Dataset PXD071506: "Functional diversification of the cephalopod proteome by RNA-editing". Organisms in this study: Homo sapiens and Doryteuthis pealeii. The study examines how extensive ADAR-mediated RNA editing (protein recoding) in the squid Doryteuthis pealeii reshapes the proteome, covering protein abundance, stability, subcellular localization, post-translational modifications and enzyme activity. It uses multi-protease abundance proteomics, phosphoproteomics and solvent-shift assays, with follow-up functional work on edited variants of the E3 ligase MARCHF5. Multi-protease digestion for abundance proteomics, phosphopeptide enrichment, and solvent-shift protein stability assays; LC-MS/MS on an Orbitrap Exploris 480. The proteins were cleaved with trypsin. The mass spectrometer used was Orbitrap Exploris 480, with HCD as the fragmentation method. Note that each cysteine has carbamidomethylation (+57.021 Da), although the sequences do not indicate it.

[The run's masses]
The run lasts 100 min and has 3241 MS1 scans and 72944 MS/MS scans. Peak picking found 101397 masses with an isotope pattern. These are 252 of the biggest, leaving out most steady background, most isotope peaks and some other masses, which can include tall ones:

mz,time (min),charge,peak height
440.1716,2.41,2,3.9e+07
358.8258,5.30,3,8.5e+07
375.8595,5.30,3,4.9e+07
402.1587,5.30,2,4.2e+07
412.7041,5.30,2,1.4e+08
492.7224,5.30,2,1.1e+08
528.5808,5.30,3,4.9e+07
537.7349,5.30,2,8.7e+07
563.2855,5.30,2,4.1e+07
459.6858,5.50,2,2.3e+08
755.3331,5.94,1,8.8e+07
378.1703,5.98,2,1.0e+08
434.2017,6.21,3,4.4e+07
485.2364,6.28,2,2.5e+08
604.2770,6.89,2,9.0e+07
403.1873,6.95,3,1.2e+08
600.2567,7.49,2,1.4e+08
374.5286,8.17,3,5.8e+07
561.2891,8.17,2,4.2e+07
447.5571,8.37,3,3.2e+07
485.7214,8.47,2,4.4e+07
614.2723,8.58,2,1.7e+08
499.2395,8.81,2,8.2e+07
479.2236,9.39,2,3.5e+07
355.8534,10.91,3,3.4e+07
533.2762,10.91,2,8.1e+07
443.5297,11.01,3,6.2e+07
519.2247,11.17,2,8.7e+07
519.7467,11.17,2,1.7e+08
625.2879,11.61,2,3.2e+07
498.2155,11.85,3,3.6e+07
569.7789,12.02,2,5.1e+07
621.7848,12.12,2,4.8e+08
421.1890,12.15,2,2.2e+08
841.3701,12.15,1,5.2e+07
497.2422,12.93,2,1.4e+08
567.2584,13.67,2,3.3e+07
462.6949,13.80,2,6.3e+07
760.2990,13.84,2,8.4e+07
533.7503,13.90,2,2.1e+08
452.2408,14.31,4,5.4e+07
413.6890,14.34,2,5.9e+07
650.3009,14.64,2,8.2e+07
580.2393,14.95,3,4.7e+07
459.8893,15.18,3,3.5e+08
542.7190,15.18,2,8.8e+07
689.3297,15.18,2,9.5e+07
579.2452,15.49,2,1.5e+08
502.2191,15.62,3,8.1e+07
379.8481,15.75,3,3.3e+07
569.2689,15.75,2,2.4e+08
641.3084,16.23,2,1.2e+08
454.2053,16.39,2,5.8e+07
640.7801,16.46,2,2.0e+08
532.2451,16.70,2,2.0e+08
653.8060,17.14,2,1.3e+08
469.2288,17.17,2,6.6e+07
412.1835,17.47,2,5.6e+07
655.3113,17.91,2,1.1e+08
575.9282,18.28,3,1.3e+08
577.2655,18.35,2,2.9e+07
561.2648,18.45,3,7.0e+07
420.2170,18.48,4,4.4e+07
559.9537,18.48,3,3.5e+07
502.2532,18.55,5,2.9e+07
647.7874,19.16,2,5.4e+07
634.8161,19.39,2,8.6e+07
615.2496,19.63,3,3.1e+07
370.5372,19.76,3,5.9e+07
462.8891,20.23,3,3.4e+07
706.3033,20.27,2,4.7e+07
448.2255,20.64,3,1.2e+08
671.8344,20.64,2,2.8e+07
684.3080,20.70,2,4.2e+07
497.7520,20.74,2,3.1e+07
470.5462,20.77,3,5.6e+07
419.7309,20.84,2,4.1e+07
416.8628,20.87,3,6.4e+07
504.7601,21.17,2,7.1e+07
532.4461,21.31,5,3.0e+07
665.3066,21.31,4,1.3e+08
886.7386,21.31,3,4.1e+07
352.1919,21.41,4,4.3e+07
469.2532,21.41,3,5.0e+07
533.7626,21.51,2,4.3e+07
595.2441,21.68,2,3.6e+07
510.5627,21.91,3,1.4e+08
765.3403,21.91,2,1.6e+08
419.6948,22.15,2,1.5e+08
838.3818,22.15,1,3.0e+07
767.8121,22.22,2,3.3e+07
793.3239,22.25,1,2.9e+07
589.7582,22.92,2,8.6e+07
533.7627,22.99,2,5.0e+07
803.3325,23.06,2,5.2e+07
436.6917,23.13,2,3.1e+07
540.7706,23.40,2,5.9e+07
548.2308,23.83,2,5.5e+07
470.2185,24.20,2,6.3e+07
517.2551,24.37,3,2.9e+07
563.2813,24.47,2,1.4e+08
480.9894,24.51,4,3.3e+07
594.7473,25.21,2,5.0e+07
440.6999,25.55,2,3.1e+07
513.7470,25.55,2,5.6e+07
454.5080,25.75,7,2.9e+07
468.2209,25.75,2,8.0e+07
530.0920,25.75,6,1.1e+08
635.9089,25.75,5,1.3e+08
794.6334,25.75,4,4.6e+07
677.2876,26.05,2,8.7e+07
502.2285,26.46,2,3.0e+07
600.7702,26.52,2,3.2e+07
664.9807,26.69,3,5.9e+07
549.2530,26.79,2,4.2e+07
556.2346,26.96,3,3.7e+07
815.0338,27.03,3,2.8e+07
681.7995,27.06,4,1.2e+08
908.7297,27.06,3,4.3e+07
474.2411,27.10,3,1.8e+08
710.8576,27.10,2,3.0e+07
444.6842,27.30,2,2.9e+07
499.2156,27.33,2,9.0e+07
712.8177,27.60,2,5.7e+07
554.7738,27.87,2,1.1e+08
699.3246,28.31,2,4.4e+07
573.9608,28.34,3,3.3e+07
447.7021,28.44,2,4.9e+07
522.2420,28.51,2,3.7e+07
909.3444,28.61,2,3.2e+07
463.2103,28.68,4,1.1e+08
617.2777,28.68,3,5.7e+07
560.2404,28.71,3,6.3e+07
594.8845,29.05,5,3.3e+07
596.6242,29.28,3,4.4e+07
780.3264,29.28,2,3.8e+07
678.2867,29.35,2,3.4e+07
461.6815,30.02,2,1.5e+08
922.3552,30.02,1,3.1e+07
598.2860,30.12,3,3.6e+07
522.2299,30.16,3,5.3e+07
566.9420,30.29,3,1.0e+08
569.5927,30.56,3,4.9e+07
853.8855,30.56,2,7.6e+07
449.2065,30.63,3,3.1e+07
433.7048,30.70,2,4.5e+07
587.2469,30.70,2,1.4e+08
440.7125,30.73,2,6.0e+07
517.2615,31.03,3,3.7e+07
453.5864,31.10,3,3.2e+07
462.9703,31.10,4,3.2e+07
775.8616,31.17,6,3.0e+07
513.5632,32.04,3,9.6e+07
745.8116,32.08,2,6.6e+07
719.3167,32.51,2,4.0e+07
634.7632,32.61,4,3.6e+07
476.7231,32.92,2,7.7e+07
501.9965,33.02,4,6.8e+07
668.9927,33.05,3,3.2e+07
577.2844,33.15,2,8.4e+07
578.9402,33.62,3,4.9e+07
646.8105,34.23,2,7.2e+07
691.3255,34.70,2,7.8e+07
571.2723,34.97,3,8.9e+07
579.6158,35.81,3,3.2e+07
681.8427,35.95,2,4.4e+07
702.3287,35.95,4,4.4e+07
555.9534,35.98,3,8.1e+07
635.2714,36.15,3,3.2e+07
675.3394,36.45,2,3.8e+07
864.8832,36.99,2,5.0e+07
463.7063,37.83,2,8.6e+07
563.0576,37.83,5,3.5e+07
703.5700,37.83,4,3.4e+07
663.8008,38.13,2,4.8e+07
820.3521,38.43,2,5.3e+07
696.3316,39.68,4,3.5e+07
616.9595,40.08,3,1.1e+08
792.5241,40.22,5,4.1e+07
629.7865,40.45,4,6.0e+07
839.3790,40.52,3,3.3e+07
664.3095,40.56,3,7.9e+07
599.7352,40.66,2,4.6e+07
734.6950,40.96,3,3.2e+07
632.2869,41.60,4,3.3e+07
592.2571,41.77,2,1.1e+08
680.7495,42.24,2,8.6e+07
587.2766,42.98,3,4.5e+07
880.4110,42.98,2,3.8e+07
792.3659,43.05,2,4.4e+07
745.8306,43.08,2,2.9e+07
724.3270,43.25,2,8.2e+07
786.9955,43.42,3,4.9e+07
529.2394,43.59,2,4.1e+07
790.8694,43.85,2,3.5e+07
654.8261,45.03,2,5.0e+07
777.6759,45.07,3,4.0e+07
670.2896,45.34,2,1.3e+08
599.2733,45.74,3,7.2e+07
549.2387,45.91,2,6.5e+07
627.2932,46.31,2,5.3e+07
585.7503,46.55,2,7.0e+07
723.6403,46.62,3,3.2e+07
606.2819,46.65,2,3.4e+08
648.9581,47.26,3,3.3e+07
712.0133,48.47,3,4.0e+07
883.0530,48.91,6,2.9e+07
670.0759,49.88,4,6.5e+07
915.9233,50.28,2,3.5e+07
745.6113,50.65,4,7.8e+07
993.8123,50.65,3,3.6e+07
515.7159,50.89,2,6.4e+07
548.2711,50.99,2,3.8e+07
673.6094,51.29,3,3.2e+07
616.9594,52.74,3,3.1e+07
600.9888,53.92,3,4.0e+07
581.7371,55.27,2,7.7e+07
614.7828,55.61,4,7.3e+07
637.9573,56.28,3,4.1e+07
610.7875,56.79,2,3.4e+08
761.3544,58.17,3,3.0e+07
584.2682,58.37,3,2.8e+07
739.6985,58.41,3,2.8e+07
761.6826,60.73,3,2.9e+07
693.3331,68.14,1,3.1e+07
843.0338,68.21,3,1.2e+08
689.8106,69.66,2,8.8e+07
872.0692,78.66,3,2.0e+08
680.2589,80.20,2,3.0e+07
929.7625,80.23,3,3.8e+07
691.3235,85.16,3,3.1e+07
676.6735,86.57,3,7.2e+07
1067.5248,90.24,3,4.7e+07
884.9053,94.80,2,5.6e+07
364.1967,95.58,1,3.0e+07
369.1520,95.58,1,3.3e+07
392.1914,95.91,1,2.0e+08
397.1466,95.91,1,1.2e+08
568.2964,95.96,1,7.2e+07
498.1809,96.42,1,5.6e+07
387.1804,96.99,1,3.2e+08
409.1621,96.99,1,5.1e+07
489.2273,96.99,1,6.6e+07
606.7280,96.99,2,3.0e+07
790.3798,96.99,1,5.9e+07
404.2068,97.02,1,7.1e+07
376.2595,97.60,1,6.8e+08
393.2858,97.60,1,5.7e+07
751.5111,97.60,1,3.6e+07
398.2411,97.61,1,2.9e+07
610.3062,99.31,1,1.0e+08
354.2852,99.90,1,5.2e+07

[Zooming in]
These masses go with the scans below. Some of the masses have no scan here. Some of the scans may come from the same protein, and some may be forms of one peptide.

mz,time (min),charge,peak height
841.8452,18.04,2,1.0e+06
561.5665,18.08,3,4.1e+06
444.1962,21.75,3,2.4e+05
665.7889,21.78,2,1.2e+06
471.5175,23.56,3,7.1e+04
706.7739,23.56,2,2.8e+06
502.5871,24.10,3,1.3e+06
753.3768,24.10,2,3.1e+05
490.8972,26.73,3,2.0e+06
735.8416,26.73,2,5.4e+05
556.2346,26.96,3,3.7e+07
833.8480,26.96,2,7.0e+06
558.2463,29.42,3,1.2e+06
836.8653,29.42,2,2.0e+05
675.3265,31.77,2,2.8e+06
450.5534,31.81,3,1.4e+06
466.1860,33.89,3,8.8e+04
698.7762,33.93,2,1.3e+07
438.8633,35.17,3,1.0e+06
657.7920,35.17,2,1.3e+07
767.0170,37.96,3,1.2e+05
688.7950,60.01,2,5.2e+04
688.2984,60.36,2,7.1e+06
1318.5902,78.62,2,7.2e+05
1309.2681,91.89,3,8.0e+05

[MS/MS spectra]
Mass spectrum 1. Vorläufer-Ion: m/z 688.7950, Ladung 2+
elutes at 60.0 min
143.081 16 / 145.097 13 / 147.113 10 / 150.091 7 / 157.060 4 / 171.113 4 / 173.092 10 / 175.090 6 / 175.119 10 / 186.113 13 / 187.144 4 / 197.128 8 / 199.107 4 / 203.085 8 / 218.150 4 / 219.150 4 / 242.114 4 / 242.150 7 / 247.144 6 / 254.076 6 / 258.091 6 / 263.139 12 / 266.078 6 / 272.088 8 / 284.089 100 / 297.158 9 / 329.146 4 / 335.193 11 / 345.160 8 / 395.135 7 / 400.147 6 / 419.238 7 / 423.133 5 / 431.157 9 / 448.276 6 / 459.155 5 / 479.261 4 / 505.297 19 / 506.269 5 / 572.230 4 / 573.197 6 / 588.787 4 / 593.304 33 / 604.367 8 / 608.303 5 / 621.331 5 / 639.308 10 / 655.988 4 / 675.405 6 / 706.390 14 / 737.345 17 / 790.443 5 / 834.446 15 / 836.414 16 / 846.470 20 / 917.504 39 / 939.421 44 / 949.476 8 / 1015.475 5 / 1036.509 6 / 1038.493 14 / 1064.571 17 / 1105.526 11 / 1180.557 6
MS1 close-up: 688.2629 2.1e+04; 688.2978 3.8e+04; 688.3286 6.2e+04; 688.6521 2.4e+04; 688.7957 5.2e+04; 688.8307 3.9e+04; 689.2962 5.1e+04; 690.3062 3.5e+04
Top hit: TAS[Phospho]SDQLSSRPF isolated at M+1 (confidence 85%)
Fragment annotation: 263.14 y2 +PF; 419.24 y3 +R; 506.27 y4 +S; 593.30 y5 +S; 706.39 y6 +L; 834.45 y7 +Q; 949.48 y8 +D; 1036.51 y9 +S; 173.09 b2 +TA; 1105.53 y10-H3PO4; 588.79 y11-H3PO4²⁺; 242.11 b3-H3PO4; 329.15 b4-H3PO4; 572.23 b6-H3PO4; 1015.48 b10-H3PO4; 145.10 a2; 639.31 precursor-H3PO4²⁺

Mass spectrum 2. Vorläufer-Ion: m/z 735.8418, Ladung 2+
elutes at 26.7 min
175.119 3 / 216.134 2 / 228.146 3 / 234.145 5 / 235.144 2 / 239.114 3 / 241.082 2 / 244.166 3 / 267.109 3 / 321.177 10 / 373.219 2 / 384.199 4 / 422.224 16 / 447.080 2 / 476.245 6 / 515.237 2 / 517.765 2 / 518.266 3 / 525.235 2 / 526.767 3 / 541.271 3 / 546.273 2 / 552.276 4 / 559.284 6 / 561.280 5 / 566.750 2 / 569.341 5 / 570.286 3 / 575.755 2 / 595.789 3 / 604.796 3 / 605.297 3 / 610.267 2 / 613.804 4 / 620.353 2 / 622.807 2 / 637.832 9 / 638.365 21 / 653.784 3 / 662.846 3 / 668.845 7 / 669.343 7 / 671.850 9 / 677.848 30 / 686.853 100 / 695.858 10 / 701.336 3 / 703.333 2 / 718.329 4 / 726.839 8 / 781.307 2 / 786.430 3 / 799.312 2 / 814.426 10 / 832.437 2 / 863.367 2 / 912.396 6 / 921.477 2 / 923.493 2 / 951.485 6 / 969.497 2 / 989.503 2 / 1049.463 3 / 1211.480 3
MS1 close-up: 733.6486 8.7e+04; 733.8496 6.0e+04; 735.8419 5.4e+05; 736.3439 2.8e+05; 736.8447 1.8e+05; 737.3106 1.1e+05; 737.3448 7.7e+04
Top hit: RASS[Phospho]MSVLHTSSK (confidence 65%); else RAS[Phospho]SMSVLHTSSK (confidence 30%)
Fragment annotation for the leading candidate: 234.15 y2 +SK; 321.18 y3 +S; 422.22 y4 +T; 559.28 y5 +H; 989.50 y9; 228.15 b2 +RA; 799.31 b7; 912.40 b8 +L; 1049.46 b9 +H; 525.24 b9²⁺; 575.76 b10²⁺ +T; 216.13 y2-H2O; 541.27 y5-H2O; 384.20 b4-H3PO4; 515.24 b5-H3PO4; 701.34 b7-H3PO4; 781.31 b7-H2O; 814.43 b8-H3PO4; 951.49 b9-H3PO4; 476.25 b9-H3PO4²⁺; 526.77 b10-H3PO4²⁺; 566.75 b10-H2O²⁺; 570.29 b11-H3PO4²⁺; 610.27 b11-H2O²⁺; 613.80 b12-H3PO4²⁺; 653.78 b12-H2O²⁺; 686.85 precursor-H3PO4²⁺; 726.84 precursor-H2O²⁺; 239.11 internal HT

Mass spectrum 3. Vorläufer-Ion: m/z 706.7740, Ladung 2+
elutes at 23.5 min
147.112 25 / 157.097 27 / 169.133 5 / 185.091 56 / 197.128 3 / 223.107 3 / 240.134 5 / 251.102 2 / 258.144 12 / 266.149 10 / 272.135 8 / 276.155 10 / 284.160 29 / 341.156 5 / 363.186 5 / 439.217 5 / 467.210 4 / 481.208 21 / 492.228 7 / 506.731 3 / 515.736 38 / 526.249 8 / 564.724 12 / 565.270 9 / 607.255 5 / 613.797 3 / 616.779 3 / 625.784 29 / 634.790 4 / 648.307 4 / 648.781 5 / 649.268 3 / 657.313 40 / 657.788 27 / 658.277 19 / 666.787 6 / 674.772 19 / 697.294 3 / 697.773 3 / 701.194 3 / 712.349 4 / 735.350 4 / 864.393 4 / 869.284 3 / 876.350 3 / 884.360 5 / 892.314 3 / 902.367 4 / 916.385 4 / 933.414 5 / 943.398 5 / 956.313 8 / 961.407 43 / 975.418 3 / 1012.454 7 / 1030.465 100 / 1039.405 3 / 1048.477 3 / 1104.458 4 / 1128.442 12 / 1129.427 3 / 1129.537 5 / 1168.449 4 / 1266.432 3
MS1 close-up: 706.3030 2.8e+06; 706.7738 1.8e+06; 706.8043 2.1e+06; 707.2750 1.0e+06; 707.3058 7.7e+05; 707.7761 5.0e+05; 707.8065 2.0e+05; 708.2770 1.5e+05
Top hit: RDS[Phospho]M[Oxidation]DSVSYEK (confidence 99%)
Fragment annotation: 147.11 y1 +K; 276.16 y2 +E; 439.22 y3 +Y; 526.25 y4 +S; 712.35 y6 +SV; 272.14 b2 +RD; 701.19 b5 +S[Phospho]M[Oxidation]D; 1266.43 b10; 258.14 y2-H2O; 341.16 b3-H3PO4; 869.28 b7-H2O; 876.35 b8-H3PO4; 956.31 b8-H2O; 1039.41 b9-H3PO4; 1168.45 b10-H3PO4; 657.79 precursor-H3PO4²⁺; 674.77 precursor-CH4SO²⁺

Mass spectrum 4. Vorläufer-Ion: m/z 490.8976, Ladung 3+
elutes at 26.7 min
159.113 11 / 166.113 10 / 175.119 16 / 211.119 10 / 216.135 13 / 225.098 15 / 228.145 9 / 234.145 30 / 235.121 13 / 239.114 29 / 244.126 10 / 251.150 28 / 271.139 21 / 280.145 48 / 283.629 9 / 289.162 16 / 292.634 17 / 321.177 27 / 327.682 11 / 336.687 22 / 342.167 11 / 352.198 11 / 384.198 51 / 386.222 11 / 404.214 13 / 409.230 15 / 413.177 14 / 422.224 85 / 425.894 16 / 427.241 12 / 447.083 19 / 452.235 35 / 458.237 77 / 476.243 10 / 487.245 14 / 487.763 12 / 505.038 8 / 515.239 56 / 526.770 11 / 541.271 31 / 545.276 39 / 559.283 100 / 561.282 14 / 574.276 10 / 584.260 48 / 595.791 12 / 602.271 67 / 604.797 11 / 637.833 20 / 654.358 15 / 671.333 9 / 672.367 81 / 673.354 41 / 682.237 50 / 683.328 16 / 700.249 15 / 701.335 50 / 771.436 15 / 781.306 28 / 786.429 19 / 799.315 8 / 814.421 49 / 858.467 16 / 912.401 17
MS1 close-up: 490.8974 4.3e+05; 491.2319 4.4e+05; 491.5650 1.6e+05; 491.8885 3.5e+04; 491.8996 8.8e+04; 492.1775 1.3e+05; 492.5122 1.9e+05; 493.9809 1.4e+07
Top hit: RASS[Phospho]MSVLHTSSK (confidence 60%); else RAS[Phospho]SMSVLHTSSK (confidence 40%)
Fragment annotation for the leading candidate: 234.15 y2 +SK; 321.18 y3 +S; 422.22 y4 +T; 559.28 y5 +H; 280.15 y5²⁺; 672.37 y6 +L; 336.69 y6²⁺; 771.44 y7 +V; 386.22 y7²⁺; 858.47 y8 +S; 228.15 b2 +RA; 700.25 b6; 799.32 b7 +V; 912.40 b8 +L; 216.14 y2-H2O; 404.21 y4-H2O; 541.27 y5-H2O; 271.14 y5-H2O²⁺; 654.36 y6-H2O; 327.68 y6-H2O²⁺; 211.12 b2-NH3; 384.20 b4-H3PO4; 515.24 b5-H3PO4; 602.27 b6-H3PO4; 682.24 b6-H2O; 701.34 b7-H3PO4; 781.31 b7-H2O; 814.42 b8-H3PO4; 476.24 b9-H3PO4²⁺; 526.77 b10-H3PO4²⁺; 458.24 precursor-H3PO4³⁺; 239.11 internal HT; 251.15 internal LH; 352.20 internal LHT; 413.18 internal HTSS

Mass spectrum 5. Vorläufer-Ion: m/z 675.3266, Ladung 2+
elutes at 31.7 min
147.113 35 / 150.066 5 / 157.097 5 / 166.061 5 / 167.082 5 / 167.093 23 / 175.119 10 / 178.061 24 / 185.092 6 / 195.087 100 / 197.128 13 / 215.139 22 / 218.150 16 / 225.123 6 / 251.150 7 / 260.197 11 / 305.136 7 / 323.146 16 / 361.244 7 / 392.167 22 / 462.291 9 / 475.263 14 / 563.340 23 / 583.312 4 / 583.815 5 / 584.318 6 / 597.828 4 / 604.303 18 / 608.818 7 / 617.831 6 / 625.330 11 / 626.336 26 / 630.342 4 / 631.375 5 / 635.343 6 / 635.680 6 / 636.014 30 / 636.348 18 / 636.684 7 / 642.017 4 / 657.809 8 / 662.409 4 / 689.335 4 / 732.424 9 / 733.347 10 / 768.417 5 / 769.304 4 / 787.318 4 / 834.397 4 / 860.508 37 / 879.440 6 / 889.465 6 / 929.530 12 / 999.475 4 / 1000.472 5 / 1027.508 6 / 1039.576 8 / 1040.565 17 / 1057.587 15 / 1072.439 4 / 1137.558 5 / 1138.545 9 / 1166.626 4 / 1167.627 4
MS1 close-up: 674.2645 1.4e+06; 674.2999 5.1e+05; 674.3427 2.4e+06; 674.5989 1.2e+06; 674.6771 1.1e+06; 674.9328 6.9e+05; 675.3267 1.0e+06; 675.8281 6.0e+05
Top hit: GHQS[Phospho]PTVTTTLK (confidence 99%)
Fragment annotation: 147.11 y1 +K; 260.20 y2 +L; 361.24 y3 +T; 462.29 y4 +T; 563.34 y5 +T; 662.41 y6 +V; 860.51 y8 +PT; 1027.51 y9 +S[Phospho]; 195.09 b2 +GH; 323.15 b3 +Q; 787.32 b7; 929.53 y9-H3PO4; 1057.59 y10-H3PO4; 1137.56 y10-H2O; 1138.55 y10-NH3; 597.83 y11-H3PO4²⁺; 305.14 b3-H2O; 392.17 b4-H3PO4; 689.34 b7-H3PO4; 769.30 b7-H2O; 1072.44 b10-H2O; 167.09 a2; 626.34 precursor-H3PO4²⁺; 197.13 internal TL-H2O; 215.14 internal TL

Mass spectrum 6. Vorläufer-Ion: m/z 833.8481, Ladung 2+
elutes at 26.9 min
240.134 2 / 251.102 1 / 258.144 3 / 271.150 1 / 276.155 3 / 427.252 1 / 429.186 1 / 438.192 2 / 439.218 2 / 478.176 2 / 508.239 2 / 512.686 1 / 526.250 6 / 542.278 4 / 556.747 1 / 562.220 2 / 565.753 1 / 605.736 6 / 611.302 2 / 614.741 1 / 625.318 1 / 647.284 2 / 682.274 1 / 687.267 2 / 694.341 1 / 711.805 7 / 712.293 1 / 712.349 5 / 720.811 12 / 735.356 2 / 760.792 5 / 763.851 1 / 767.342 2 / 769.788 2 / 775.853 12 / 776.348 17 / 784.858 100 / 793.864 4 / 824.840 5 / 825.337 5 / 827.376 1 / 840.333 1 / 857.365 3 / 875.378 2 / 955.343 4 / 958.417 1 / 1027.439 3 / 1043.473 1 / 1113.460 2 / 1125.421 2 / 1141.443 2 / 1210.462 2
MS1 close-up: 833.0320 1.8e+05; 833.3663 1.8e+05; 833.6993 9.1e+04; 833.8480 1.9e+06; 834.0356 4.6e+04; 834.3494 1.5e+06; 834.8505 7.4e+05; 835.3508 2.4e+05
Relative to scan 3, this peptide measures about 254.15 Da heavier. Shared peaks include that scan's y2, y3, y4 and y6. Moved by the same mass: scan 3's b5 to 955.34 (b7 here).
Top hit: NRRDS[Phospho]MDSVSYEK (confidence 99%)
Fragment annotation: 276.16 y2 +EK; 439.22 y3 +Y; 526.25 y4 +S; 625.32 y5 +V; 712.35 y6 +S; 827.38 y7 +D; 958.42 y8 +M; 1125.42 y9 +S[Phospho]; 271.15 b2 +NR; 427.25 b3 +R; 542.28 b4 +D; 955.34 b7 +S[Phospho]MD; 478.18 b7²⁺; 1141.44 b9 +SV; 614.74 b10²⁺ +S; 760.79 b12²⁺ +YE; 258.14 y2-H2O; 508.24 y4-H2O; 694.34 y6-H2O; 1027.44 y9-H3PO4; 611.30 b5-H3PO4; 857.37 b7-H3PO4; 429.19 b7-H3PO4²⁺; 512.69 b8-H2O²⁺; 1043.47 b9-H3PO4; 562.22 b9-H2O²⁺; 1210.46 b10-H2O; 565.75 b10-H3PO4²⁺; 605.74 b10-H2O²⁺; 647.28 b11-H3PO4²⁺; 687.27 b11-H2O²⁺; 711.81 b12-H3PO4²⁺; 784.86 precursor-H3PO4²⁺; 824.84 precursor-H2O²⁺; 825.34 precursor-NH3²⁺; 251.10 internal SY

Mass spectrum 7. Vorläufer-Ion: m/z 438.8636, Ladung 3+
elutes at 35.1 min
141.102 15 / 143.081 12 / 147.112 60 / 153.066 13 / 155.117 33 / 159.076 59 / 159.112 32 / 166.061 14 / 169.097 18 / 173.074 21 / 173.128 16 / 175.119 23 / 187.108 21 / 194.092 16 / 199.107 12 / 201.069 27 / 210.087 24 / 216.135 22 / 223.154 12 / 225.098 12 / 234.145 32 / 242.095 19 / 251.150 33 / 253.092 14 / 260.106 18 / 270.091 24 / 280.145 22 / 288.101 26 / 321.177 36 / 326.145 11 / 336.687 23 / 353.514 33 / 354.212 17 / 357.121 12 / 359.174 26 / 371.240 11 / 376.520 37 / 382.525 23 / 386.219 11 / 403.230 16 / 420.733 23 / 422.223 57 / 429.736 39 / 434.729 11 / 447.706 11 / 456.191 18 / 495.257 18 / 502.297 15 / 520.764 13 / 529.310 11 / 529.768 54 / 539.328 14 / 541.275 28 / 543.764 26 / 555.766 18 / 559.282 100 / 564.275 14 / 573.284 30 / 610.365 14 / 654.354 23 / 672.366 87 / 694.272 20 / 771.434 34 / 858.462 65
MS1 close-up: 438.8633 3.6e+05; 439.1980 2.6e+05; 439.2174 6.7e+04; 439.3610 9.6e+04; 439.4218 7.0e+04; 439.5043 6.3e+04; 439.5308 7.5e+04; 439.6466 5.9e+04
Top hit: ASS[Phospho]MSVLHTSSK (confidence 90%); else AS[Phospho]SMSVLHTSSK (confidence 5%)
Fragment annotation for the leading candidate: 147.11 y1 +K; 234.15 y2 +S; 321.18 y3 +S; 422.22 y4 +T; 559.28 y5 +H; 280.15 y5²⁺; 672.37 y6 +L; 336.69 y6²⁺; 771.43 y7 +V; 386.22 y7²⁺; 858.46 y8 +S; 429.74 y8²⁺; 495.26 y9²⁺ +M; 159.08 b2 +AS; 216.14 y2-H2O; 541.28 y5-H2O; 654.35 y6-H2O; 420.73 y8-H2O²⁺; 529.77 y10-H3PO4²⁺; 573.28 y11-H3PO4²⁺; 159.11 internal SV-CO; 169.10 internal SV-H2O; 187.11 internal SV; 223.15 internal LH-CO; 251.15 internal LH; 326.15 internal HTS

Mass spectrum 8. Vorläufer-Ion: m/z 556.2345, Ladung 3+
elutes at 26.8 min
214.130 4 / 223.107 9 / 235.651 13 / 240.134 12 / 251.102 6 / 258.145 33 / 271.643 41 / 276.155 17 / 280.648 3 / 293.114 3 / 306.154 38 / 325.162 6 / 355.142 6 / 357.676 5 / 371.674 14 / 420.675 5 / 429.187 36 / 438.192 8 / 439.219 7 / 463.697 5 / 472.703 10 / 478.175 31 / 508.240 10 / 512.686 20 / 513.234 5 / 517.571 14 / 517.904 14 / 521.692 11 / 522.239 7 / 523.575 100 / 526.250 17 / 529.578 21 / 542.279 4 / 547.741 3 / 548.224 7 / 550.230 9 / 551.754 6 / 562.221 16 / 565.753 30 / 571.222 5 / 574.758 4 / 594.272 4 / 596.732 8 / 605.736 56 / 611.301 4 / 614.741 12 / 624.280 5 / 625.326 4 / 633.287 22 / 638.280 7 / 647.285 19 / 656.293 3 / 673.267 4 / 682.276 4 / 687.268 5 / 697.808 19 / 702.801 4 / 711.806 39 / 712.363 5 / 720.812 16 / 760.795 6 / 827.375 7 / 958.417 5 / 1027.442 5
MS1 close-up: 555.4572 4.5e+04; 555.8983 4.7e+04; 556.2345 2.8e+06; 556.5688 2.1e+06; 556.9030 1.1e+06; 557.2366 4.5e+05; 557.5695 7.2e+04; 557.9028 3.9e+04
The same neutral mass as scan 6, in a different charge state and at about the same time. Shared peaks include scan 6's b7²⁺, b10²⁺, b12²⁺, y2, y3, y4, y7 and y8.
Top hit: NRRDS[Phospho]MDSVSYEK (confidence 99%)
Fragment annotation: 276.16 y2 +EK; 439.22 y3 +Y; 526.25 y4 +S; 827.38 y7 +DSV; 958.42 y8 +M; 214.13 b3²⁺ +NRR; 542.28 b4 +D; 271.64 b4²⁺; 355.14 b5²⁺ +S[Phospho]; 478.18 b7²⁺ +MD; 521.69 b8²⁺ +S; 571.22 b9²⁺ +V; 614.74 b10²⁺ +S; 760.80 b12²⁺ +YE; 258.15 y2-H2O; 508.24 y4-H2O; 1027.44 y9-H3PO4; 611.30 b5-H3PO4; 306.15 b5-H3PO4²⁺; 371.67 b6-H3PO4²⁺; 429.19 b7-H3PO4²⁺; 472.70 b8-H3PO4²⁺; 512.69 b8-H2O²⁺; 522.24 b9-H3PO4²⁺; 562.22 b9-H2O²⁺; 565.75 b10-H3PO4²⁺; 605.74 b10-H2O²⁺; 647.29 b11-H3PO4²⁺; 687.27 b11-H2O²⁺; 711.81 b12-H3PO4²⁺; 523.58 precursor-H3PO4³⁺; 550.23 precursor-H2O³⁺; 223.11 internal SY-CO; 251.10 internal SY; 293.11 internal YE

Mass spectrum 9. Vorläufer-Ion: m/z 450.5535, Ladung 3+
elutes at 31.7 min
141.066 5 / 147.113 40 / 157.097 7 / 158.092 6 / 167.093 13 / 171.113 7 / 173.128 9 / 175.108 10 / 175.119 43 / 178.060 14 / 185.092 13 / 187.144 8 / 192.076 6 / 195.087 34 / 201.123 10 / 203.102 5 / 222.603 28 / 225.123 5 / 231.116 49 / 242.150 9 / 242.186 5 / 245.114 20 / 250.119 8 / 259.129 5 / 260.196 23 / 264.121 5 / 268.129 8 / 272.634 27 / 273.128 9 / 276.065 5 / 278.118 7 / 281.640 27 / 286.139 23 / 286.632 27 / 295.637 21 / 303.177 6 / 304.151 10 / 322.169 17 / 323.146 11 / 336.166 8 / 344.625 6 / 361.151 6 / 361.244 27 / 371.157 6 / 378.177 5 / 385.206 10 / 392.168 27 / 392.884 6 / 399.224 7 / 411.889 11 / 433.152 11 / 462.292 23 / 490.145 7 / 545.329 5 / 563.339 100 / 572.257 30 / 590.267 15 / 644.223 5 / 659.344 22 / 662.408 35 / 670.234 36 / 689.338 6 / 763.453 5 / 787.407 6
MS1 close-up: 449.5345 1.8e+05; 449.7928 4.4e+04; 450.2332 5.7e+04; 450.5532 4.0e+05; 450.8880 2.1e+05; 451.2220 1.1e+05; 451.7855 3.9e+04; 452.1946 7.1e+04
Same neutral mass as scan 5, at another charge and at about the same time. The peaks in common include that scan's b2, b3, y1, y2, y3, y4, y5 and y6.
Top hit: GHQS[Phospho]PTVTTTLK (confidence 99%)
Fragment annotation: 147.11 y1 +K; 260.20 y2 +L; 361.24 y3 +T; 462.29 y4 +T; 563.34 y5 +T; 662.41 y6 +V; 763.45 y7 +T; 195.09 b2 +GH; 323.15 b3 +Q; 490.15 b4 +S[Phospho]; 344.63 b6²⁺ +PT; 242.19 y2-H2O; 545.33 y5-H2O; 392.17 b4-H3PO4; 245.11 b5-H3PO4²⁺; 590.27 b6-H3PO4; 670.23 b6-H2O; 295.64 b6-H3PO4²⁺; 689.34 b7-H3PO4; 167.09 a2; 173.13 internal TV-CO; 175.11 internal TT-CO; 185.09 internal TT-H2O; 201.12 internal TV; 203.10 internal TT; 286.14 internal TTT-H2O; 304.15 internal TTT; 399.22 internal PTVT

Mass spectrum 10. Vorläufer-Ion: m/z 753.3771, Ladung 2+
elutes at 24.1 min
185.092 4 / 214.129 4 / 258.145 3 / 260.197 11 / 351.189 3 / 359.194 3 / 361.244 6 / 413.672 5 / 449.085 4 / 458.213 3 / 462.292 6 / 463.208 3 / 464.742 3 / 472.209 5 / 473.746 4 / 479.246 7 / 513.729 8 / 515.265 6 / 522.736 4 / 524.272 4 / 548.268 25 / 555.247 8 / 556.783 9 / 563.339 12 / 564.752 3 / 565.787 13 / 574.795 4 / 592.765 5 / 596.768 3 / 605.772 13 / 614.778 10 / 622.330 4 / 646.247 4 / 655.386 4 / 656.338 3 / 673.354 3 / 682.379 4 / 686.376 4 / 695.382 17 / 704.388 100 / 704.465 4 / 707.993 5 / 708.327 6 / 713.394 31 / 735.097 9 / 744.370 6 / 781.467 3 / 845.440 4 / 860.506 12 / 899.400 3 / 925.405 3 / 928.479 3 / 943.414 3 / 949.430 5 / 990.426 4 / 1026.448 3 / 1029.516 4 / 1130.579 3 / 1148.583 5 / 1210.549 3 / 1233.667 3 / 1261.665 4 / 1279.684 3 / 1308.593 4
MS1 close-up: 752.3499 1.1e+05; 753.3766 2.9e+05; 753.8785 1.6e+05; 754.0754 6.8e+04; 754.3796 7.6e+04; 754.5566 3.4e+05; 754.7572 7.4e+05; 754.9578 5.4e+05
Against scan 9, this peptide measures about 156.10 Da heavier. Shared peaks include that scan's y2, y3, y4 and y5. Shifted by that mass: that scan's b2 to 351.19 (b3 here), b3 to 479.25 (b4 here), b4 to 646.25 (b5 here).
Top hit: RGHQS[Phospho]PTVTTTLK (confidence 99%)
Fragment annotation: 260.20 y2 +LK; 361.24 y3 +T; 462.29 y4 +T; 563.34 y5 +T; 860.51 y8 +PTV; 214.13 b2 +RG; 351.19 b3 +H; 479.25 b4 +Q; 646.25 b5 +S[Phospho]; 943.41 b8 +PTV; 472.21 b8²⁺; 522.74 b9²⁺ +T; 548.27 b5-H3PO4; 413.67 b7-H2O²⁺; 845.44 b8-H3PO4; 925.41 b8-H2O; 463.21 b8-H2O²⁺; 1026.45 b9-H2O; 473.75 b9-H3PO4²⁺; 513.73 b9-H2O²⁺; 524.27 b10-H3PO4²⁺; 1148.58 b11-H3PO4; 574.80 b11-H3PO4²⁺; 614.78 b11-H2O²⁺; 1261.67 b12-H3PO4; 704.39 precursor-H3PO4²⁺; 744.37 precursor-H2O²⁺

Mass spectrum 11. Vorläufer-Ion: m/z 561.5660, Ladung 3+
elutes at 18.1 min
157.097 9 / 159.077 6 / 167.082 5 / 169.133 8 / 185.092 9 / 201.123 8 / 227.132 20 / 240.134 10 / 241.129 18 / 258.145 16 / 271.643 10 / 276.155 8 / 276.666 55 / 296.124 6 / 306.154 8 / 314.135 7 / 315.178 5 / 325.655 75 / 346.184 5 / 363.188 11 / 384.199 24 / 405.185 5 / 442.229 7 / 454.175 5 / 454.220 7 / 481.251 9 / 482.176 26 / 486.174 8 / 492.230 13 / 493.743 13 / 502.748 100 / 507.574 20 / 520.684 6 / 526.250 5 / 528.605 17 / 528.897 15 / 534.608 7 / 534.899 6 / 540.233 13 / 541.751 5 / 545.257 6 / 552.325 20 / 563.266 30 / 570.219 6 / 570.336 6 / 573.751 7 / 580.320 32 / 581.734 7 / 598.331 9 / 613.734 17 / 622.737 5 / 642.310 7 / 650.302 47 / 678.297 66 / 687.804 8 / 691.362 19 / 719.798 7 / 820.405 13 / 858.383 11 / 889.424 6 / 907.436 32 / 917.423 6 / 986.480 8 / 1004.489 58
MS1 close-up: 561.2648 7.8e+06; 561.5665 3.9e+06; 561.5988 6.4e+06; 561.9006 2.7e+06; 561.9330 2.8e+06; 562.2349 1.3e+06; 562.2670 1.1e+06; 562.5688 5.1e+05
Relative to scan 8, this peptide measures about 15.99 Da heavier. Recurring here: scan 8's b4²⁺, y2 and y4. Shifted by that mass, divided by the ion's charge: that scan's b7²⁺ to 486.17, b10²⁺ to 622.74.
Top hit: NRRDS[Phospho]M[Oxidation]DSVSYEK (confidence 75%); else NRRDSM[Oxidation]DS[Phospho]VSYEK (confidence 10%)
Fragment annotation for the leading candidate: 276.16 y2 +EK; 526.25 y4 +SY; 271.64 b4²⁺; 486.17 b7²⁺ +S[Phospho]M[Oxidation]D; 622.74 b10²⁺ +SVS; 258.15 y2-H2O; 405.19 y7-H2O²⁺; 306.15 b5-H3PO4²⁺; 520.68 b8-H2O²⁺; 570.22 b9-H2O²⁺; 573.75 b10-H3PO4²⁺; 613.73 b10-H2O²⁺; 719.80 b12-H3PO4²⁺; 540.23 precursor-CH4SO³⁺

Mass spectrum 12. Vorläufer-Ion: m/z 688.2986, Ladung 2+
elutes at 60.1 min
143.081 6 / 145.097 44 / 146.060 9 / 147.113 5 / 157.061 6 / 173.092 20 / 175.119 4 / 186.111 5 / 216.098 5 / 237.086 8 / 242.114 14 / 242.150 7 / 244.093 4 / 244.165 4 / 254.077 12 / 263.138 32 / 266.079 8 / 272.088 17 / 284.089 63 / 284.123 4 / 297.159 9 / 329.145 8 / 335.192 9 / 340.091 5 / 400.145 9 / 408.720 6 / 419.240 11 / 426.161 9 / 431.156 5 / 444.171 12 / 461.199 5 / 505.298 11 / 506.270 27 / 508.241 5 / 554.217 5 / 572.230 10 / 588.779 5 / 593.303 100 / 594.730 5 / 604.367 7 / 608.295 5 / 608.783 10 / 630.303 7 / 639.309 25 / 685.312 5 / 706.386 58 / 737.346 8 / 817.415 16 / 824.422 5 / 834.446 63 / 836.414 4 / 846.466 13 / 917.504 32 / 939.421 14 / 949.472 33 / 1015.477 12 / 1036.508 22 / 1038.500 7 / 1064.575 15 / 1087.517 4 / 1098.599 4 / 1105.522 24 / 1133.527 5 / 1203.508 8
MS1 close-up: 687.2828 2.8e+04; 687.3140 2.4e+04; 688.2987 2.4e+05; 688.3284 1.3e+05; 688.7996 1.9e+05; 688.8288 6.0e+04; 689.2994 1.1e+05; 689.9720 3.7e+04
Top hit: TAS[Phospho]SDQLSSRPF (confidence 99%)
Fragment annotation: 263.14 y2 +PF; 419.24 y3 +R; 506.27 y4 +S; 593.30 y5 +S; 706.39 y6 +L; 834.45 y7 +Q; 949.47 y8 +D; 1036.51 y9 +S; 1203.51 y10 +S[Phospho]; 173.09 b2 +TA; 340.09 b3 +S[Phospho]; 817.42 y7-NH3; 408.72 y7-H2O²⁺; 1105.52 y10-H3PO4; 588.78 y11-H3PO4²⁺; 242.11 b3-H3PO4; 329.15 b4-H3PO4; 444.17 b5-H3PO4; 572.23 b6-H3PO4; 685.31 b7-H3PO4; 1015.48 b10-H3PO4; 508.24 b10-H3PO4²⁺; 145.10 a2; 639.31 precursor-H3PO4²⁺; 216.10 internal DQ-CO; 242.15 internal QL; 244.09 internal DQ

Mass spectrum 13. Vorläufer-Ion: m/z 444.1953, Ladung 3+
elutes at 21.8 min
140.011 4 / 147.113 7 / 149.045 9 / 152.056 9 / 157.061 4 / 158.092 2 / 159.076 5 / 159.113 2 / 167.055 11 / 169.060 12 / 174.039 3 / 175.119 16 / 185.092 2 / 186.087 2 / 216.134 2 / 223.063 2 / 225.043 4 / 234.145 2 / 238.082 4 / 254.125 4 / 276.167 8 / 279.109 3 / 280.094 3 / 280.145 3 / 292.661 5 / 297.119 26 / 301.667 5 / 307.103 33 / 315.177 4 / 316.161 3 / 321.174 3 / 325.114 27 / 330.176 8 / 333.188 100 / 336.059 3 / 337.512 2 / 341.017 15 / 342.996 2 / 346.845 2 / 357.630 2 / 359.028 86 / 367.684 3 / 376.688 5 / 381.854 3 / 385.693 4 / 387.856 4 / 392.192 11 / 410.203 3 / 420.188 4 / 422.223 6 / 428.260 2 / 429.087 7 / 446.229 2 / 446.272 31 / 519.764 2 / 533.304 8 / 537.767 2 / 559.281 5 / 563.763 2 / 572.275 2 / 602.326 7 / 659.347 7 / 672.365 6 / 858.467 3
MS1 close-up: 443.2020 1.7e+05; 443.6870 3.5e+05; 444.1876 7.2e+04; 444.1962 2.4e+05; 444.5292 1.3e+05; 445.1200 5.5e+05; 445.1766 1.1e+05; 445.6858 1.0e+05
Compared with scan 7, the neutral mass is about 16.00 Da heavier. Recurring here: that scan's y1, y2, y3, y4, y5, y5²⁺, y6 and y8.
Top hit: ASS[Phospho]M[Oxidation]SVLHTSSK (confidence 80%); else ASSM[Oxidation]S[Phospho]VLHTSSK (confidence 10%)
Fragment annotation for the leading candidate: 147.11 y1 +K; 234.15 y2 +S; 321.17 y3 +S; 422.22 y4 +T; 559.28 y5 +H; 280.15 y5²⁺; 672.37 y6 +L; 858.47 y8 +SV; 159.08 b2 +AS; 216.13 y2-H2O; 537.77 y10-H3PO4²⁺

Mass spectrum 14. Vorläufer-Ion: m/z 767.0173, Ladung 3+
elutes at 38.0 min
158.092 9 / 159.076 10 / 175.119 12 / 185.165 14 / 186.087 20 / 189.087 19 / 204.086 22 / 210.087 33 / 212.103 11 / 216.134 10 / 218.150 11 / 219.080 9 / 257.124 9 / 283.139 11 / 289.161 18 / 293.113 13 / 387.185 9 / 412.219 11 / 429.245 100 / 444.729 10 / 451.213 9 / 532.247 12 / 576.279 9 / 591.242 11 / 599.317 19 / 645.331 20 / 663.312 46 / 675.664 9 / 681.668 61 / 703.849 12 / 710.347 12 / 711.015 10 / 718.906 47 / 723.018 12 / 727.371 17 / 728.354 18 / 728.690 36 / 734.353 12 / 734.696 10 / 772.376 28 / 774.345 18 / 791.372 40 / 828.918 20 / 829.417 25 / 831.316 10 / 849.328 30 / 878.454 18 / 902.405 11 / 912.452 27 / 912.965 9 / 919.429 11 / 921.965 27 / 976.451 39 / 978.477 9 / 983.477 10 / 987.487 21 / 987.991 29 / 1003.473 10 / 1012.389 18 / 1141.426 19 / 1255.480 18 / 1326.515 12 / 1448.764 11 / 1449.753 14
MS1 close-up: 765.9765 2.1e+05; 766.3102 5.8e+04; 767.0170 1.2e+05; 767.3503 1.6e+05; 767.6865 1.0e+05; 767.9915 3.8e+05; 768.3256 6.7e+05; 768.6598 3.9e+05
Against scan 7, this peptide measures about 984.46 Da heavier. Shared peaks include scan 7's b2. Shifted by that mass, divided by the ion's charge: that scan's y5²⁺ to 772.38 (y13²⁺ here), y6²⁺ to 828.92 (y14²⁺ here), y7²⁺ to 878.45 (y15²⁺ here), y8²⁺ to 921.97 (y16²⁺ here), y9²⁺ to 987.49 (y17²⁺ here).
Top hit: ASS[Phospho]MSVLHTSSKDDKLNENR (confidence 75%); else ASSMS[Phospho]VLHTSSKDDKLNENR (confidence 15%); else AS[Phospho]SMSVLHTSSKDDKLNENR (confidence 10%)
Fragment annotation for the leading candidate: 175.12 y1 +R; 289.16 y2 +N; 532.25 y4 +NE; 645.33 y5 +L; 444.73 y7²⁺ +DK; 1003.47 y8 +D; 703.85 y12²⁺; 772.38 y13²⁺ +H; 828.92 y14²⁺ +L; 878.45 y15²⁺ +V; 921.97 y16²⁺ +S; 987.49 y17²⁺ +M; 159.08 b2 +AS; 158.09 y1-NH3; 912.97 y16-H2O²⁺; 978.48 y17-H2O²⁺; 734.35 precursor-H3PO4³⁺; 829.42 y14²⁺ isotope; 987.99 y17²⁺ isotope

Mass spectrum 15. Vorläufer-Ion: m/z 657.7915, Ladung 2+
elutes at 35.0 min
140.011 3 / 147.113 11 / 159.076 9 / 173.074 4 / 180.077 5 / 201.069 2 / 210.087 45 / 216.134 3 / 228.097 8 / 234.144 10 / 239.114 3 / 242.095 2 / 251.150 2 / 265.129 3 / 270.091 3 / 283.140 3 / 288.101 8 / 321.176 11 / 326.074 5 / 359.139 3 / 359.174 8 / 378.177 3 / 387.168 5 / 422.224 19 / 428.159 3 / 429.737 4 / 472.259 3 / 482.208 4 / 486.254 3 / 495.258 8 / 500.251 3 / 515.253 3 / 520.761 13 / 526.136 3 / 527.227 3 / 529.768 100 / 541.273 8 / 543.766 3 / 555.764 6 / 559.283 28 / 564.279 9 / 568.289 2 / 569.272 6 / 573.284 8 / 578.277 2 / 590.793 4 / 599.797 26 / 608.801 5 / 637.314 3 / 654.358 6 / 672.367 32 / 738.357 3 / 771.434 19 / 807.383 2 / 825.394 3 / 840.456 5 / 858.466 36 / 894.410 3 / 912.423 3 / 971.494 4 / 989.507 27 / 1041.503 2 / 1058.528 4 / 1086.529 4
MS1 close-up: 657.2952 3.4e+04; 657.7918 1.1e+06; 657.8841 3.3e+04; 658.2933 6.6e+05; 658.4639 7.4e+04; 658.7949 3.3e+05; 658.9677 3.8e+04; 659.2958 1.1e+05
Same neutral mass as scan 7, in a different charge state and at about the same time. Shared peaks include scan 7's y3, y4, y5, y6, y7, y8, y8²⁺ and y9²⁺.
Top hit: ASS[Phospho]MSVLHTSSK (confidence 99%)
Fragment annotation: 147.11 y1 +K; 234.14 y2 +S; 321.18 y3 +S; 422.22 y4 +T; 559.28 y5 +H; 672.37 y6 +L; 771.43 y7 +V; 858.47 y8 +S; 429.74 y8²⁺; 989.51 y9 +M; 495.26 y9²⁺; 159.08 b2 +AS; 326.07 b3 +S[Phospho]; 216.13 y2-H2O; 541.27 y5-H2O; 654.36 y6-H2O; 840.46 y8-H2O; 971.49 y9-H2O; 486.25 y9-H2O²⁺; 1058.53 y10-H3PO4; 529.77 y10-H3PO4²⁺; 573.28 y11-H3PO4²⁺; 228.10 b3-H3PO4; 359.14 b4-H3PO4; 526.14 b5-H2O; 608.80 precursor-H3PO4²⁺; 239.11 internal HT; 251.15 internal LH

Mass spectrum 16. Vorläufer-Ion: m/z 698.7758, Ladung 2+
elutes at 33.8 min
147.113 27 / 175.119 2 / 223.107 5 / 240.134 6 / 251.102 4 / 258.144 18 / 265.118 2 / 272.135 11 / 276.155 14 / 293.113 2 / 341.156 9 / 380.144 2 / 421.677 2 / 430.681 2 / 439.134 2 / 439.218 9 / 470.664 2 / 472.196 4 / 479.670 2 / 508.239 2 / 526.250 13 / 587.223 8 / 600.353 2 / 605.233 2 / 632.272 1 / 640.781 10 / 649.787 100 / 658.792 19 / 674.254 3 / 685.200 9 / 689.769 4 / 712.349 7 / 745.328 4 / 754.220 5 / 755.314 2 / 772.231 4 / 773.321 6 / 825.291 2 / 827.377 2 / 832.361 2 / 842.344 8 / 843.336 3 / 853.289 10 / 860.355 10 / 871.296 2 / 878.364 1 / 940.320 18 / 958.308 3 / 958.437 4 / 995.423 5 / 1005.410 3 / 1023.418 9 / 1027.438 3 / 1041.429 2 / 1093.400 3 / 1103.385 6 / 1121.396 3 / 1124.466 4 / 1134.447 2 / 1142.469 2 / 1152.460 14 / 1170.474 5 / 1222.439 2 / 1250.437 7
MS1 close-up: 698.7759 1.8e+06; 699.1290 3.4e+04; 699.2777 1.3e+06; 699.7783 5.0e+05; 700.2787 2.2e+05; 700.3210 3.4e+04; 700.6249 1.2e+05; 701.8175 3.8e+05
Relative to scan 3, this peptide measures about 16.00 Da lighter. The peaks in common include that scan's b2, y1, y2, y3, y4 and y6. Shifted by that mass: that scan's b5 to 685.20, b10 to 1250.44.
Top hit: RDS[Phospho]MDSVSYEK (confidence 99%)
Fragment annotation: 147.11 y1 +K; 276.16 y2 +E; 439.22 y3 +Y; 526.25 y4 +S; 712.35 y6 +SV; 827.38 y7 +D; 272.14 b2 +RD; 439.13 b3 +S[Phospho]; 685.20 b5 +MD; 772.23 b6 +S; 871.30 b7 +V; 479.67 b8²⁺ +S; 1121.40 b9 +Y; 1250.44 b10 +E; 258.14 y2-H2O; 508.24 y4-H2O; 1027.44 y9-H3PO4; 1142.47 y10-H3PO4; 1222.44 y10-H2O; 341.16 b3-H3PO4; 472.20 b4-H3PO4; 587.22 b5-H3PO4; 674.25 b6-H3PO4; 754.22 b6-H2O; 773.32 b7-H3PO4; 853.29 b7-H2O; 860.36 b8-H3PO4; 940.32 b8-H2O; 430.68 b8-H3PO4²⁺; 470.66 b8-H2O²⁺; 1023.42 b9-H3PO4; 1103.39 b9-H2O; 1152.46 b10-H3PO4; 1093.40 a9; 649.79 precursor-H3PO4²⁺; 689.77 precursor-H2O²⁺; 223.11 internal SY-CO; 251.10 internal SY; 265.12 internal YE-CO; 293.11 internal YE; 380.14 internal SYE

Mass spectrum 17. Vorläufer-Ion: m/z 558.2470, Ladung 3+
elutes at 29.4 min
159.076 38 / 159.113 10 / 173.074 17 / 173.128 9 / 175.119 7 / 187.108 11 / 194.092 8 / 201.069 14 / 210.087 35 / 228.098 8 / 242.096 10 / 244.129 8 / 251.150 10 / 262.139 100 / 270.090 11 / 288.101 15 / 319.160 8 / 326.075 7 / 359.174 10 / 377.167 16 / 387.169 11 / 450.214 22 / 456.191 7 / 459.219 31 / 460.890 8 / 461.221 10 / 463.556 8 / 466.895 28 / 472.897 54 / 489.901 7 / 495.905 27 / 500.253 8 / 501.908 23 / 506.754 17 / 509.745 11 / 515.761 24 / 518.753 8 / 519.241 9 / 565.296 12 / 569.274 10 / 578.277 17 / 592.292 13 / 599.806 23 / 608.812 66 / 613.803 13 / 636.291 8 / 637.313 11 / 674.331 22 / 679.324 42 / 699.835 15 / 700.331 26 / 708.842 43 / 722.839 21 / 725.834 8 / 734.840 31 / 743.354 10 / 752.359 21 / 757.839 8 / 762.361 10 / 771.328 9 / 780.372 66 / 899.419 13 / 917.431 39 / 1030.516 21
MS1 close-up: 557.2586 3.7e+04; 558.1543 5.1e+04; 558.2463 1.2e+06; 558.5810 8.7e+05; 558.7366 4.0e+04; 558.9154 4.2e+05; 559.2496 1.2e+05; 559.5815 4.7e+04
Compared with scan 7, the neutral mass is about 358.15 Da heavier. Shared peaks include scan 7's b2. Moved by the same mass, divided by the ion's charge: scan 7's y2 to 592.29 (y5 here), y3 to 679.32 (y6 here), y4 to 780.37 (y7 here), y5 to 917.43 (y8 here), y5²⁺ to 459.22 (y8²⁺ here).
Top hit: ASS[Phospho]MSVLHTSSKDDK (confidence 95%)
Fragment annotation: 262.14 y2 +DK; 377.17 y3 +D; 592.29 y5 +SK; 679.32 y6 +S; 780.37 y7 +T; 917.43 y8 +H; 459.22 y8²⁺; 1030.52 y9 +L; 515.76 y9²⁺; 565.30 y10²⁺ +V; 608.81 y11²⁺ +S; 674.33 y12²⁺ +M; 159.08 b2 +AS; 326.08 b3 +S[Phospho]; 244.13 y2-H2O; 762.36 y7-H2O; 899.42 y8-H2O; 450.21 y8-H2O²⁺; 506.75 y9-H2O²⁺; 708.84 y13-H3PO4²⁺; 752.36 y14-H3PO4²⁺; 228.10 b3-H3PO4; 159.11 internal SV-CO; 187.11 internal SV; 251.15 internal LH

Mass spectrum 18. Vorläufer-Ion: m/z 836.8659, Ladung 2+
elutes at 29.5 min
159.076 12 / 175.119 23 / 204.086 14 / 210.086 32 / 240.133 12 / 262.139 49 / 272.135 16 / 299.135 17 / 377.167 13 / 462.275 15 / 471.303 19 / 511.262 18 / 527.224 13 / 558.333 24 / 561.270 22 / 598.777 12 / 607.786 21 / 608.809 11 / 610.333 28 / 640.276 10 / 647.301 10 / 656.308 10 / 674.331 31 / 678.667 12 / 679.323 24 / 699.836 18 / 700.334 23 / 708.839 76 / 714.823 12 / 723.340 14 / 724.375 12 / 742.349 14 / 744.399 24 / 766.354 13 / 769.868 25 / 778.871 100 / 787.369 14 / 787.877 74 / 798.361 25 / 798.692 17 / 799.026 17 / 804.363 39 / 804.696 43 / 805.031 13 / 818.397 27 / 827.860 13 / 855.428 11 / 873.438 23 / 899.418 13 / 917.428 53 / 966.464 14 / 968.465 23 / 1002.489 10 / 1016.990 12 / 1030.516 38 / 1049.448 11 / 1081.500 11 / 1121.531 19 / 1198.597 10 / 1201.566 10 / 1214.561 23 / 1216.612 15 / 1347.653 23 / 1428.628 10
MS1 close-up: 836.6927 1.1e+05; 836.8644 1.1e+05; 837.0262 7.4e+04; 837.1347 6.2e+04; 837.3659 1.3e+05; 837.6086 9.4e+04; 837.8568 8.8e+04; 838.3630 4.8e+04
Same neutral mass as scan 17, at another charge and at about the same time. The peaks in common include that scan's b2, y2, y3, y6, y8, y9, y11²⁺ and y12²⁺.
Top hit: ASS[Phospho]MSVLHTSSKDDK (confidence 98%)
Fragment annotation: 262.14 y2 +DK; 377.17 y3 +D; 679.32 y6 +SSK; 917.43 y8 +HT; 1030.52 y9 +L; 1216.61 y11 +SV; 608.81 y11²⁺; 1347.65 y12 +M; 674.33 y12²⁺; 159.08 b2 +AS; 899.42 y8-H2O; 708.84 y13-H3PO4²⁺; 1198.60 b12-H3PO4; 640.28 b12-NH3²⁺; 1428.63 b14-H3PO4; 714.82 b14-H3PO4²⁺; 787.88 precursor-H3PO4²⁺; 827.86 precursor-H2O²⁺

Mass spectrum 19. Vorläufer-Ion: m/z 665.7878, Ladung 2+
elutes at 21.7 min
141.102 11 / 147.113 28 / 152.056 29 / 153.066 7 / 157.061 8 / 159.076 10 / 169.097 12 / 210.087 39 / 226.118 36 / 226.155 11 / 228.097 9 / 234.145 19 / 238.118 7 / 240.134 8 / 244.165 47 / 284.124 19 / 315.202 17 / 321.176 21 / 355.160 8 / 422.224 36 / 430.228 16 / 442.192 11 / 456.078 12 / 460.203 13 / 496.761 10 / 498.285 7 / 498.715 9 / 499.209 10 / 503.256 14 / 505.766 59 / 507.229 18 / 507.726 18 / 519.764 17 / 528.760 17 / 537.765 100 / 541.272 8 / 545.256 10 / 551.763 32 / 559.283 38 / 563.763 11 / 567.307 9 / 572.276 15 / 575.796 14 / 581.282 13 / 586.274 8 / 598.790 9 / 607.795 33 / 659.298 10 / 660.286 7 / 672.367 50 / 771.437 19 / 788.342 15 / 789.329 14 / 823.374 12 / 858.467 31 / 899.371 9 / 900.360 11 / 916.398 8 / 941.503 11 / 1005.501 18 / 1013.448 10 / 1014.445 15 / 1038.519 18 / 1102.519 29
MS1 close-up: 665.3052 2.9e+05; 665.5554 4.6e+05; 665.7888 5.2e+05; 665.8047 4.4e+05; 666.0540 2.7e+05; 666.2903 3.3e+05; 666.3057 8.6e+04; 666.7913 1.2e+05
Against scan 7, the neutral mass is about 15.99 Da heavier. Shared peaks include scan 7's y1, y2, y3, y4, y5, y6, y7 and y8. Shifted by that mass, divided by the ion's charge: scan 7's y9²⁺ to 503.26.
Top hit: ASS[Phospho]M[Oxidation]SVLHTSSK (confidence 99%)
Fragment annotation: 147.11 y1 +K; 234.15 y2 +S; 321.18 y3 +S; 422.22 y4 +T; 559.28 y5 +H; 672.37 y6 +L; 771.44 y7 +V; 858.47 y8 +S; 1005.50 y9 +M[Oxidation]; 503.26 y9²⁺; 159.08 b2 +AS; 541.27 y5-H2O; 941.50 y9-CH4SO; 537.77 y10-H3PO4²⁺; 581.28 y11-H3PO4²⁺; 228.10 b3-H3PO4

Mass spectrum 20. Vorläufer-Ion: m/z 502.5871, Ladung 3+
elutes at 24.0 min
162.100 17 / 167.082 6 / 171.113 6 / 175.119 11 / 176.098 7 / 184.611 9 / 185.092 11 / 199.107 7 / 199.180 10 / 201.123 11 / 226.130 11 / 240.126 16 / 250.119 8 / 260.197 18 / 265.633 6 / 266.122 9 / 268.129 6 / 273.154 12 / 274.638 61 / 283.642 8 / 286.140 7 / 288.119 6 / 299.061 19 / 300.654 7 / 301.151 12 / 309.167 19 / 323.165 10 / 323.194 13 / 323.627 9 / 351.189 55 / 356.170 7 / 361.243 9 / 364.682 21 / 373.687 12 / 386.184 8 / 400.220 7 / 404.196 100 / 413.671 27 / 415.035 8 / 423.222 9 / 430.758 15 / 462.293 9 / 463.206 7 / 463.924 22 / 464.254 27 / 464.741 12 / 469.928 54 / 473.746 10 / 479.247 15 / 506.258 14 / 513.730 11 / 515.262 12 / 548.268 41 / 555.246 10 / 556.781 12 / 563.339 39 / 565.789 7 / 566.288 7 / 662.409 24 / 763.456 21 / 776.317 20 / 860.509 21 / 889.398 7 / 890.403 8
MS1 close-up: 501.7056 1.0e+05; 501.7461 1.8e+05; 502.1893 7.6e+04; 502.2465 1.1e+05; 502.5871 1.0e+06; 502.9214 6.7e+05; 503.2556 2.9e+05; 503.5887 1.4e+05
Same neutral mass as scan 10, in a different charge state and at about the same time. Shared peaks include scan 10's b3, b4, y2, y3, y4, y5 and y8.
Top hit: RGHQS[Phospho]PTVTTTLK (confidence 99%)
Fragment annotation: 260.20 y2 +LK; 361.24 y3 +T; 462.29 y4 +T; 563.34 y5 +T; 662.41 y6 +V; 763.46 y7 +T; 860.51 y8 +P; 430.76 y8²⁺; 351.19 b3 +RGH; 176.10 b3²⁺; 479.25 b4 +Q; 240.13 b4²⁺; 323.63 b5²⁺ +S[Phospho]; 548.27 b5-H3PO4; 274.64 b5-H3PO4²⁺; 323.17 b6-H3PO4²⁺; 373.69 b7-H3PO4²⁺; 413.67 b7-H2O²⁺; 423.22 b8-H3PO4²⁺; 463.21 b8-H2O²⁺; 473.75 b9-H3PO4²⁺; 513.73 b9-H2O²⁺; 323.19 a3; 469.93 precursor-H3PO4³⁺; 171.11 internal PT-CO; 199.11 internal PT; 201.12 internal TV; 266.12 internal HQ

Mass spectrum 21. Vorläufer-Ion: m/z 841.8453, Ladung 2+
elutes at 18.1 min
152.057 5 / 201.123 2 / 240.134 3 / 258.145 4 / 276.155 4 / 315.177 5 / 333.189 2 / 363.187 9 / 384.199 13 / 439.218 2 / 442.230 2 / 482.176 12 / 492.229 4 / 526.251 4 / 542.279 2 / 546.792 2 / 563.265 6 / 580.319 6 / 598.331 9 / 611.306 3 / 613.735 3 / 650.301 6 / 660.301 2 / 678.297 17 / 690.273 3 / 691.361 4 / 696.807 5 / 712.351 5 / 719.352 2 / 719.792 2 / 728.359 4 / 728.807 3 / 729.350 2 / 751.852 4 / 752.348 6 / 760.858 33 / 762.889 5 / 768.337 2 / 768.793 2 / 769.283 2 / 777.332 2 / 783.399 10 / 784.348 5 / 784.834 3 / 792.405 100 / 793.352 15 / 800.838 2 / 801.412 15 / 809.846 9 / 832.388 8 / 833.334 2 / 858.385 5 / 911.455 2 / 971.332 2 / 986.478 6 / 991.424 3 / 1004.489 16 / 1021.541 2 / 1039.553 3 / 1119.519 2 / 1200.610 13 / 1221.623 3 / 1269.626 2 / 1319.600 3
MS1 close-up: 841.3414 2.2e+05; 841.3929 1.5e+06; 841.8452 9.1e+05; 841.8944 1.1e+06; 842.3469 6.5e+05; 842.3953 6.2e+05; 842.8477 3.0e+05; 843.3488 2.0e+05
Relative to scan 8, this peptide measures about 15.99 Da heavier. Shared peaks include that scan's b4, y2, y3 and y4. Moved by the same mass, divided by the ion's charge: scan 8's b12²⁺ to 768.79.
Top hit: NRRDS[Phospho]M[Oxidation]DSVSYEK (confidence 90%)
Fragment annotation: 276.16 y2 +EK; 439.22 y3 +Y; 526.25 y4 +S; 712.35 y6 +SV; 542.28 b4; 971.33 b7 +S[Phospho]M[Oxidation]D; 768.79 b12²⁺; 258.15 y2-H2O; 611.31 b5-H3PO4; 613.74 b10-H2O²⁺; 809.85 precursor-CH4SO²⁺; 833.33 precursor-NH3²⁺

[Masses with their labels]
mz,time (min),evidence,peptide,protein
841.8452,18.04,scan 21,NRRDS[Phospho]M[Oxidation]DSVSYEK,Isoform 4 of Kinesin light chain (P46825-4) (or a close relative)
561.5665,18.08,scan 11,NRRDS[Phospho]M[Oxidation]DSVSYEK (site uncertain),Isoform 4 of Kinesin light chain (P46825-4) (or a close relative)
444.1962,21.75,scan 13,ASS[Phospho]M[Oxidation]SVLHTSSK (site uncertain),Isoform 4 of Kinesin light chain (P46825-4)
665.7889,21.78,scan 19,ASS[Phospho]M[Oxidation]SVLHTSSK,Isoform 4 of Kinesin light chain (P46825-4)
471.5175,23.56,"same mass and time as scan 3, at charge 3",RDS[Phospho]M[Oxidation]DSVSYEK,Isoform 4 of Kinesin light chain (P46825-4) (or a close relative)
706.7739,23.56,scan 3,RDS[Phospho]M[Oxidation]DSVSYEK,Isoform 4 of Kinesin light chain (P46825-4) (or a close relative)
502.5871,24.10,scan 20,RGHQS[Phospho]PTVTTTLK,Isoform 4 of Kinesin light chain (P46825-4) (or a close relative)
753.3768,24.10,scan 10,RGHQS[Phospho]PTVTTTLK,Isoform 4 of Kinesin light chain (P46825-4) (or a close relative)
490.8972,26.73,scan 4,RASS[Phospho]MSVLHTSSK (site uncertain),Isoform 4 of Kinesin light chain (P46825-4)
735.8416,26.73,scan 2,RASS[Phospho]MSVLHTSSK (site uncertain),Isoform 4 of Kinesin light chain (P46825-4)
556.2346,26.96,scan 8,NRRDS[Phospho]MDSVSYEK,Isoform 4 of Kinesin light chain (P46825-4) (or a close relative)
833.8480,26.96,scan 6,NRRDS[Phospho]MDSVSYEK,Isoform 4 of Kinesin light chain (P46825-4) (or a close relative)
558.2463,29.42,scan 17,ASS[Phospho]MSVLHTSSKDDK,Isoform 4 of Kinesin light chain (P46825-4)
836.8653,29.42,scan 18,ASS[Phospho]MSVLHTSSKDDK,Isoform 4 of Kinesin light chain (P46825-4)
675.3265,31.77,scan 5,GHQS[Phospho]PTVTTTLK,Isoform 4 of Kinesin light chain (P46825-4) (or a close relative)
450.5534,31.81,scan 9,GHQS[Phospho]PTVTTTLK,Isoform 4 of Kinesin light chain (P46825-4) (or a close relative)
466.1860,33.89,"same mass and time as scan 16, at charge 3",RDS[Phospho]MDSVSYEK,Isoform 4 of Kinesin light chain (P46825-4) (or a close relative)
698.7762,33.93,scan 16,RDS[Phospho]MDSVSYEK,Isoform 4 of Kinesin light chain (P46825-4) (or a close relative)
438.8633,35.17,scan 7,ASS[Phospho]MSVLHTSSK (site uncertain),Isoform 4 of Kinesin light chain (P46825-4)
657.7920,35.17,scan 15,ASS[Phospho]MSVLHTSSK,Isoform 4 of Kinesin light chain (P46825-4)
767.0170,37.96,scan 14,ASS[Phospho]MSVLHTSSKDDKLNENR (site uncertain),Isoform 4 of Kinesin light chain (P46825-4)
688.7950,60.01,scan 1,TAS[Phospho]SDQLSSRPF isolated at M+1,Isoform 4 of Kinesin light chain (P46825-4)
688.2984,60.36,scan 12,TAS[Phospho]SDQLSSRPF,Isoform 4 of Kinesin light chain (P46825-4)
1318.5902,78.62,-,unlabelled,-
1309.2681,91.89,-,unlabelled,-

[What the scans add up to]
- Scans 1, 2, 3, 4, 5, 6, 7, 8, 9, 10, 11, 12, 13, 14, 15, 16, 17, 18, 19, 20 and 21: 9 peptides of Isoform 4 of Kinesin light chain (P46825-4, Doryteuthis pealeii). These scans cover residues 476-488, 552-564, 614-634 and 648-659 of its 659 residues. 4 of the peptides could also come from a close relative.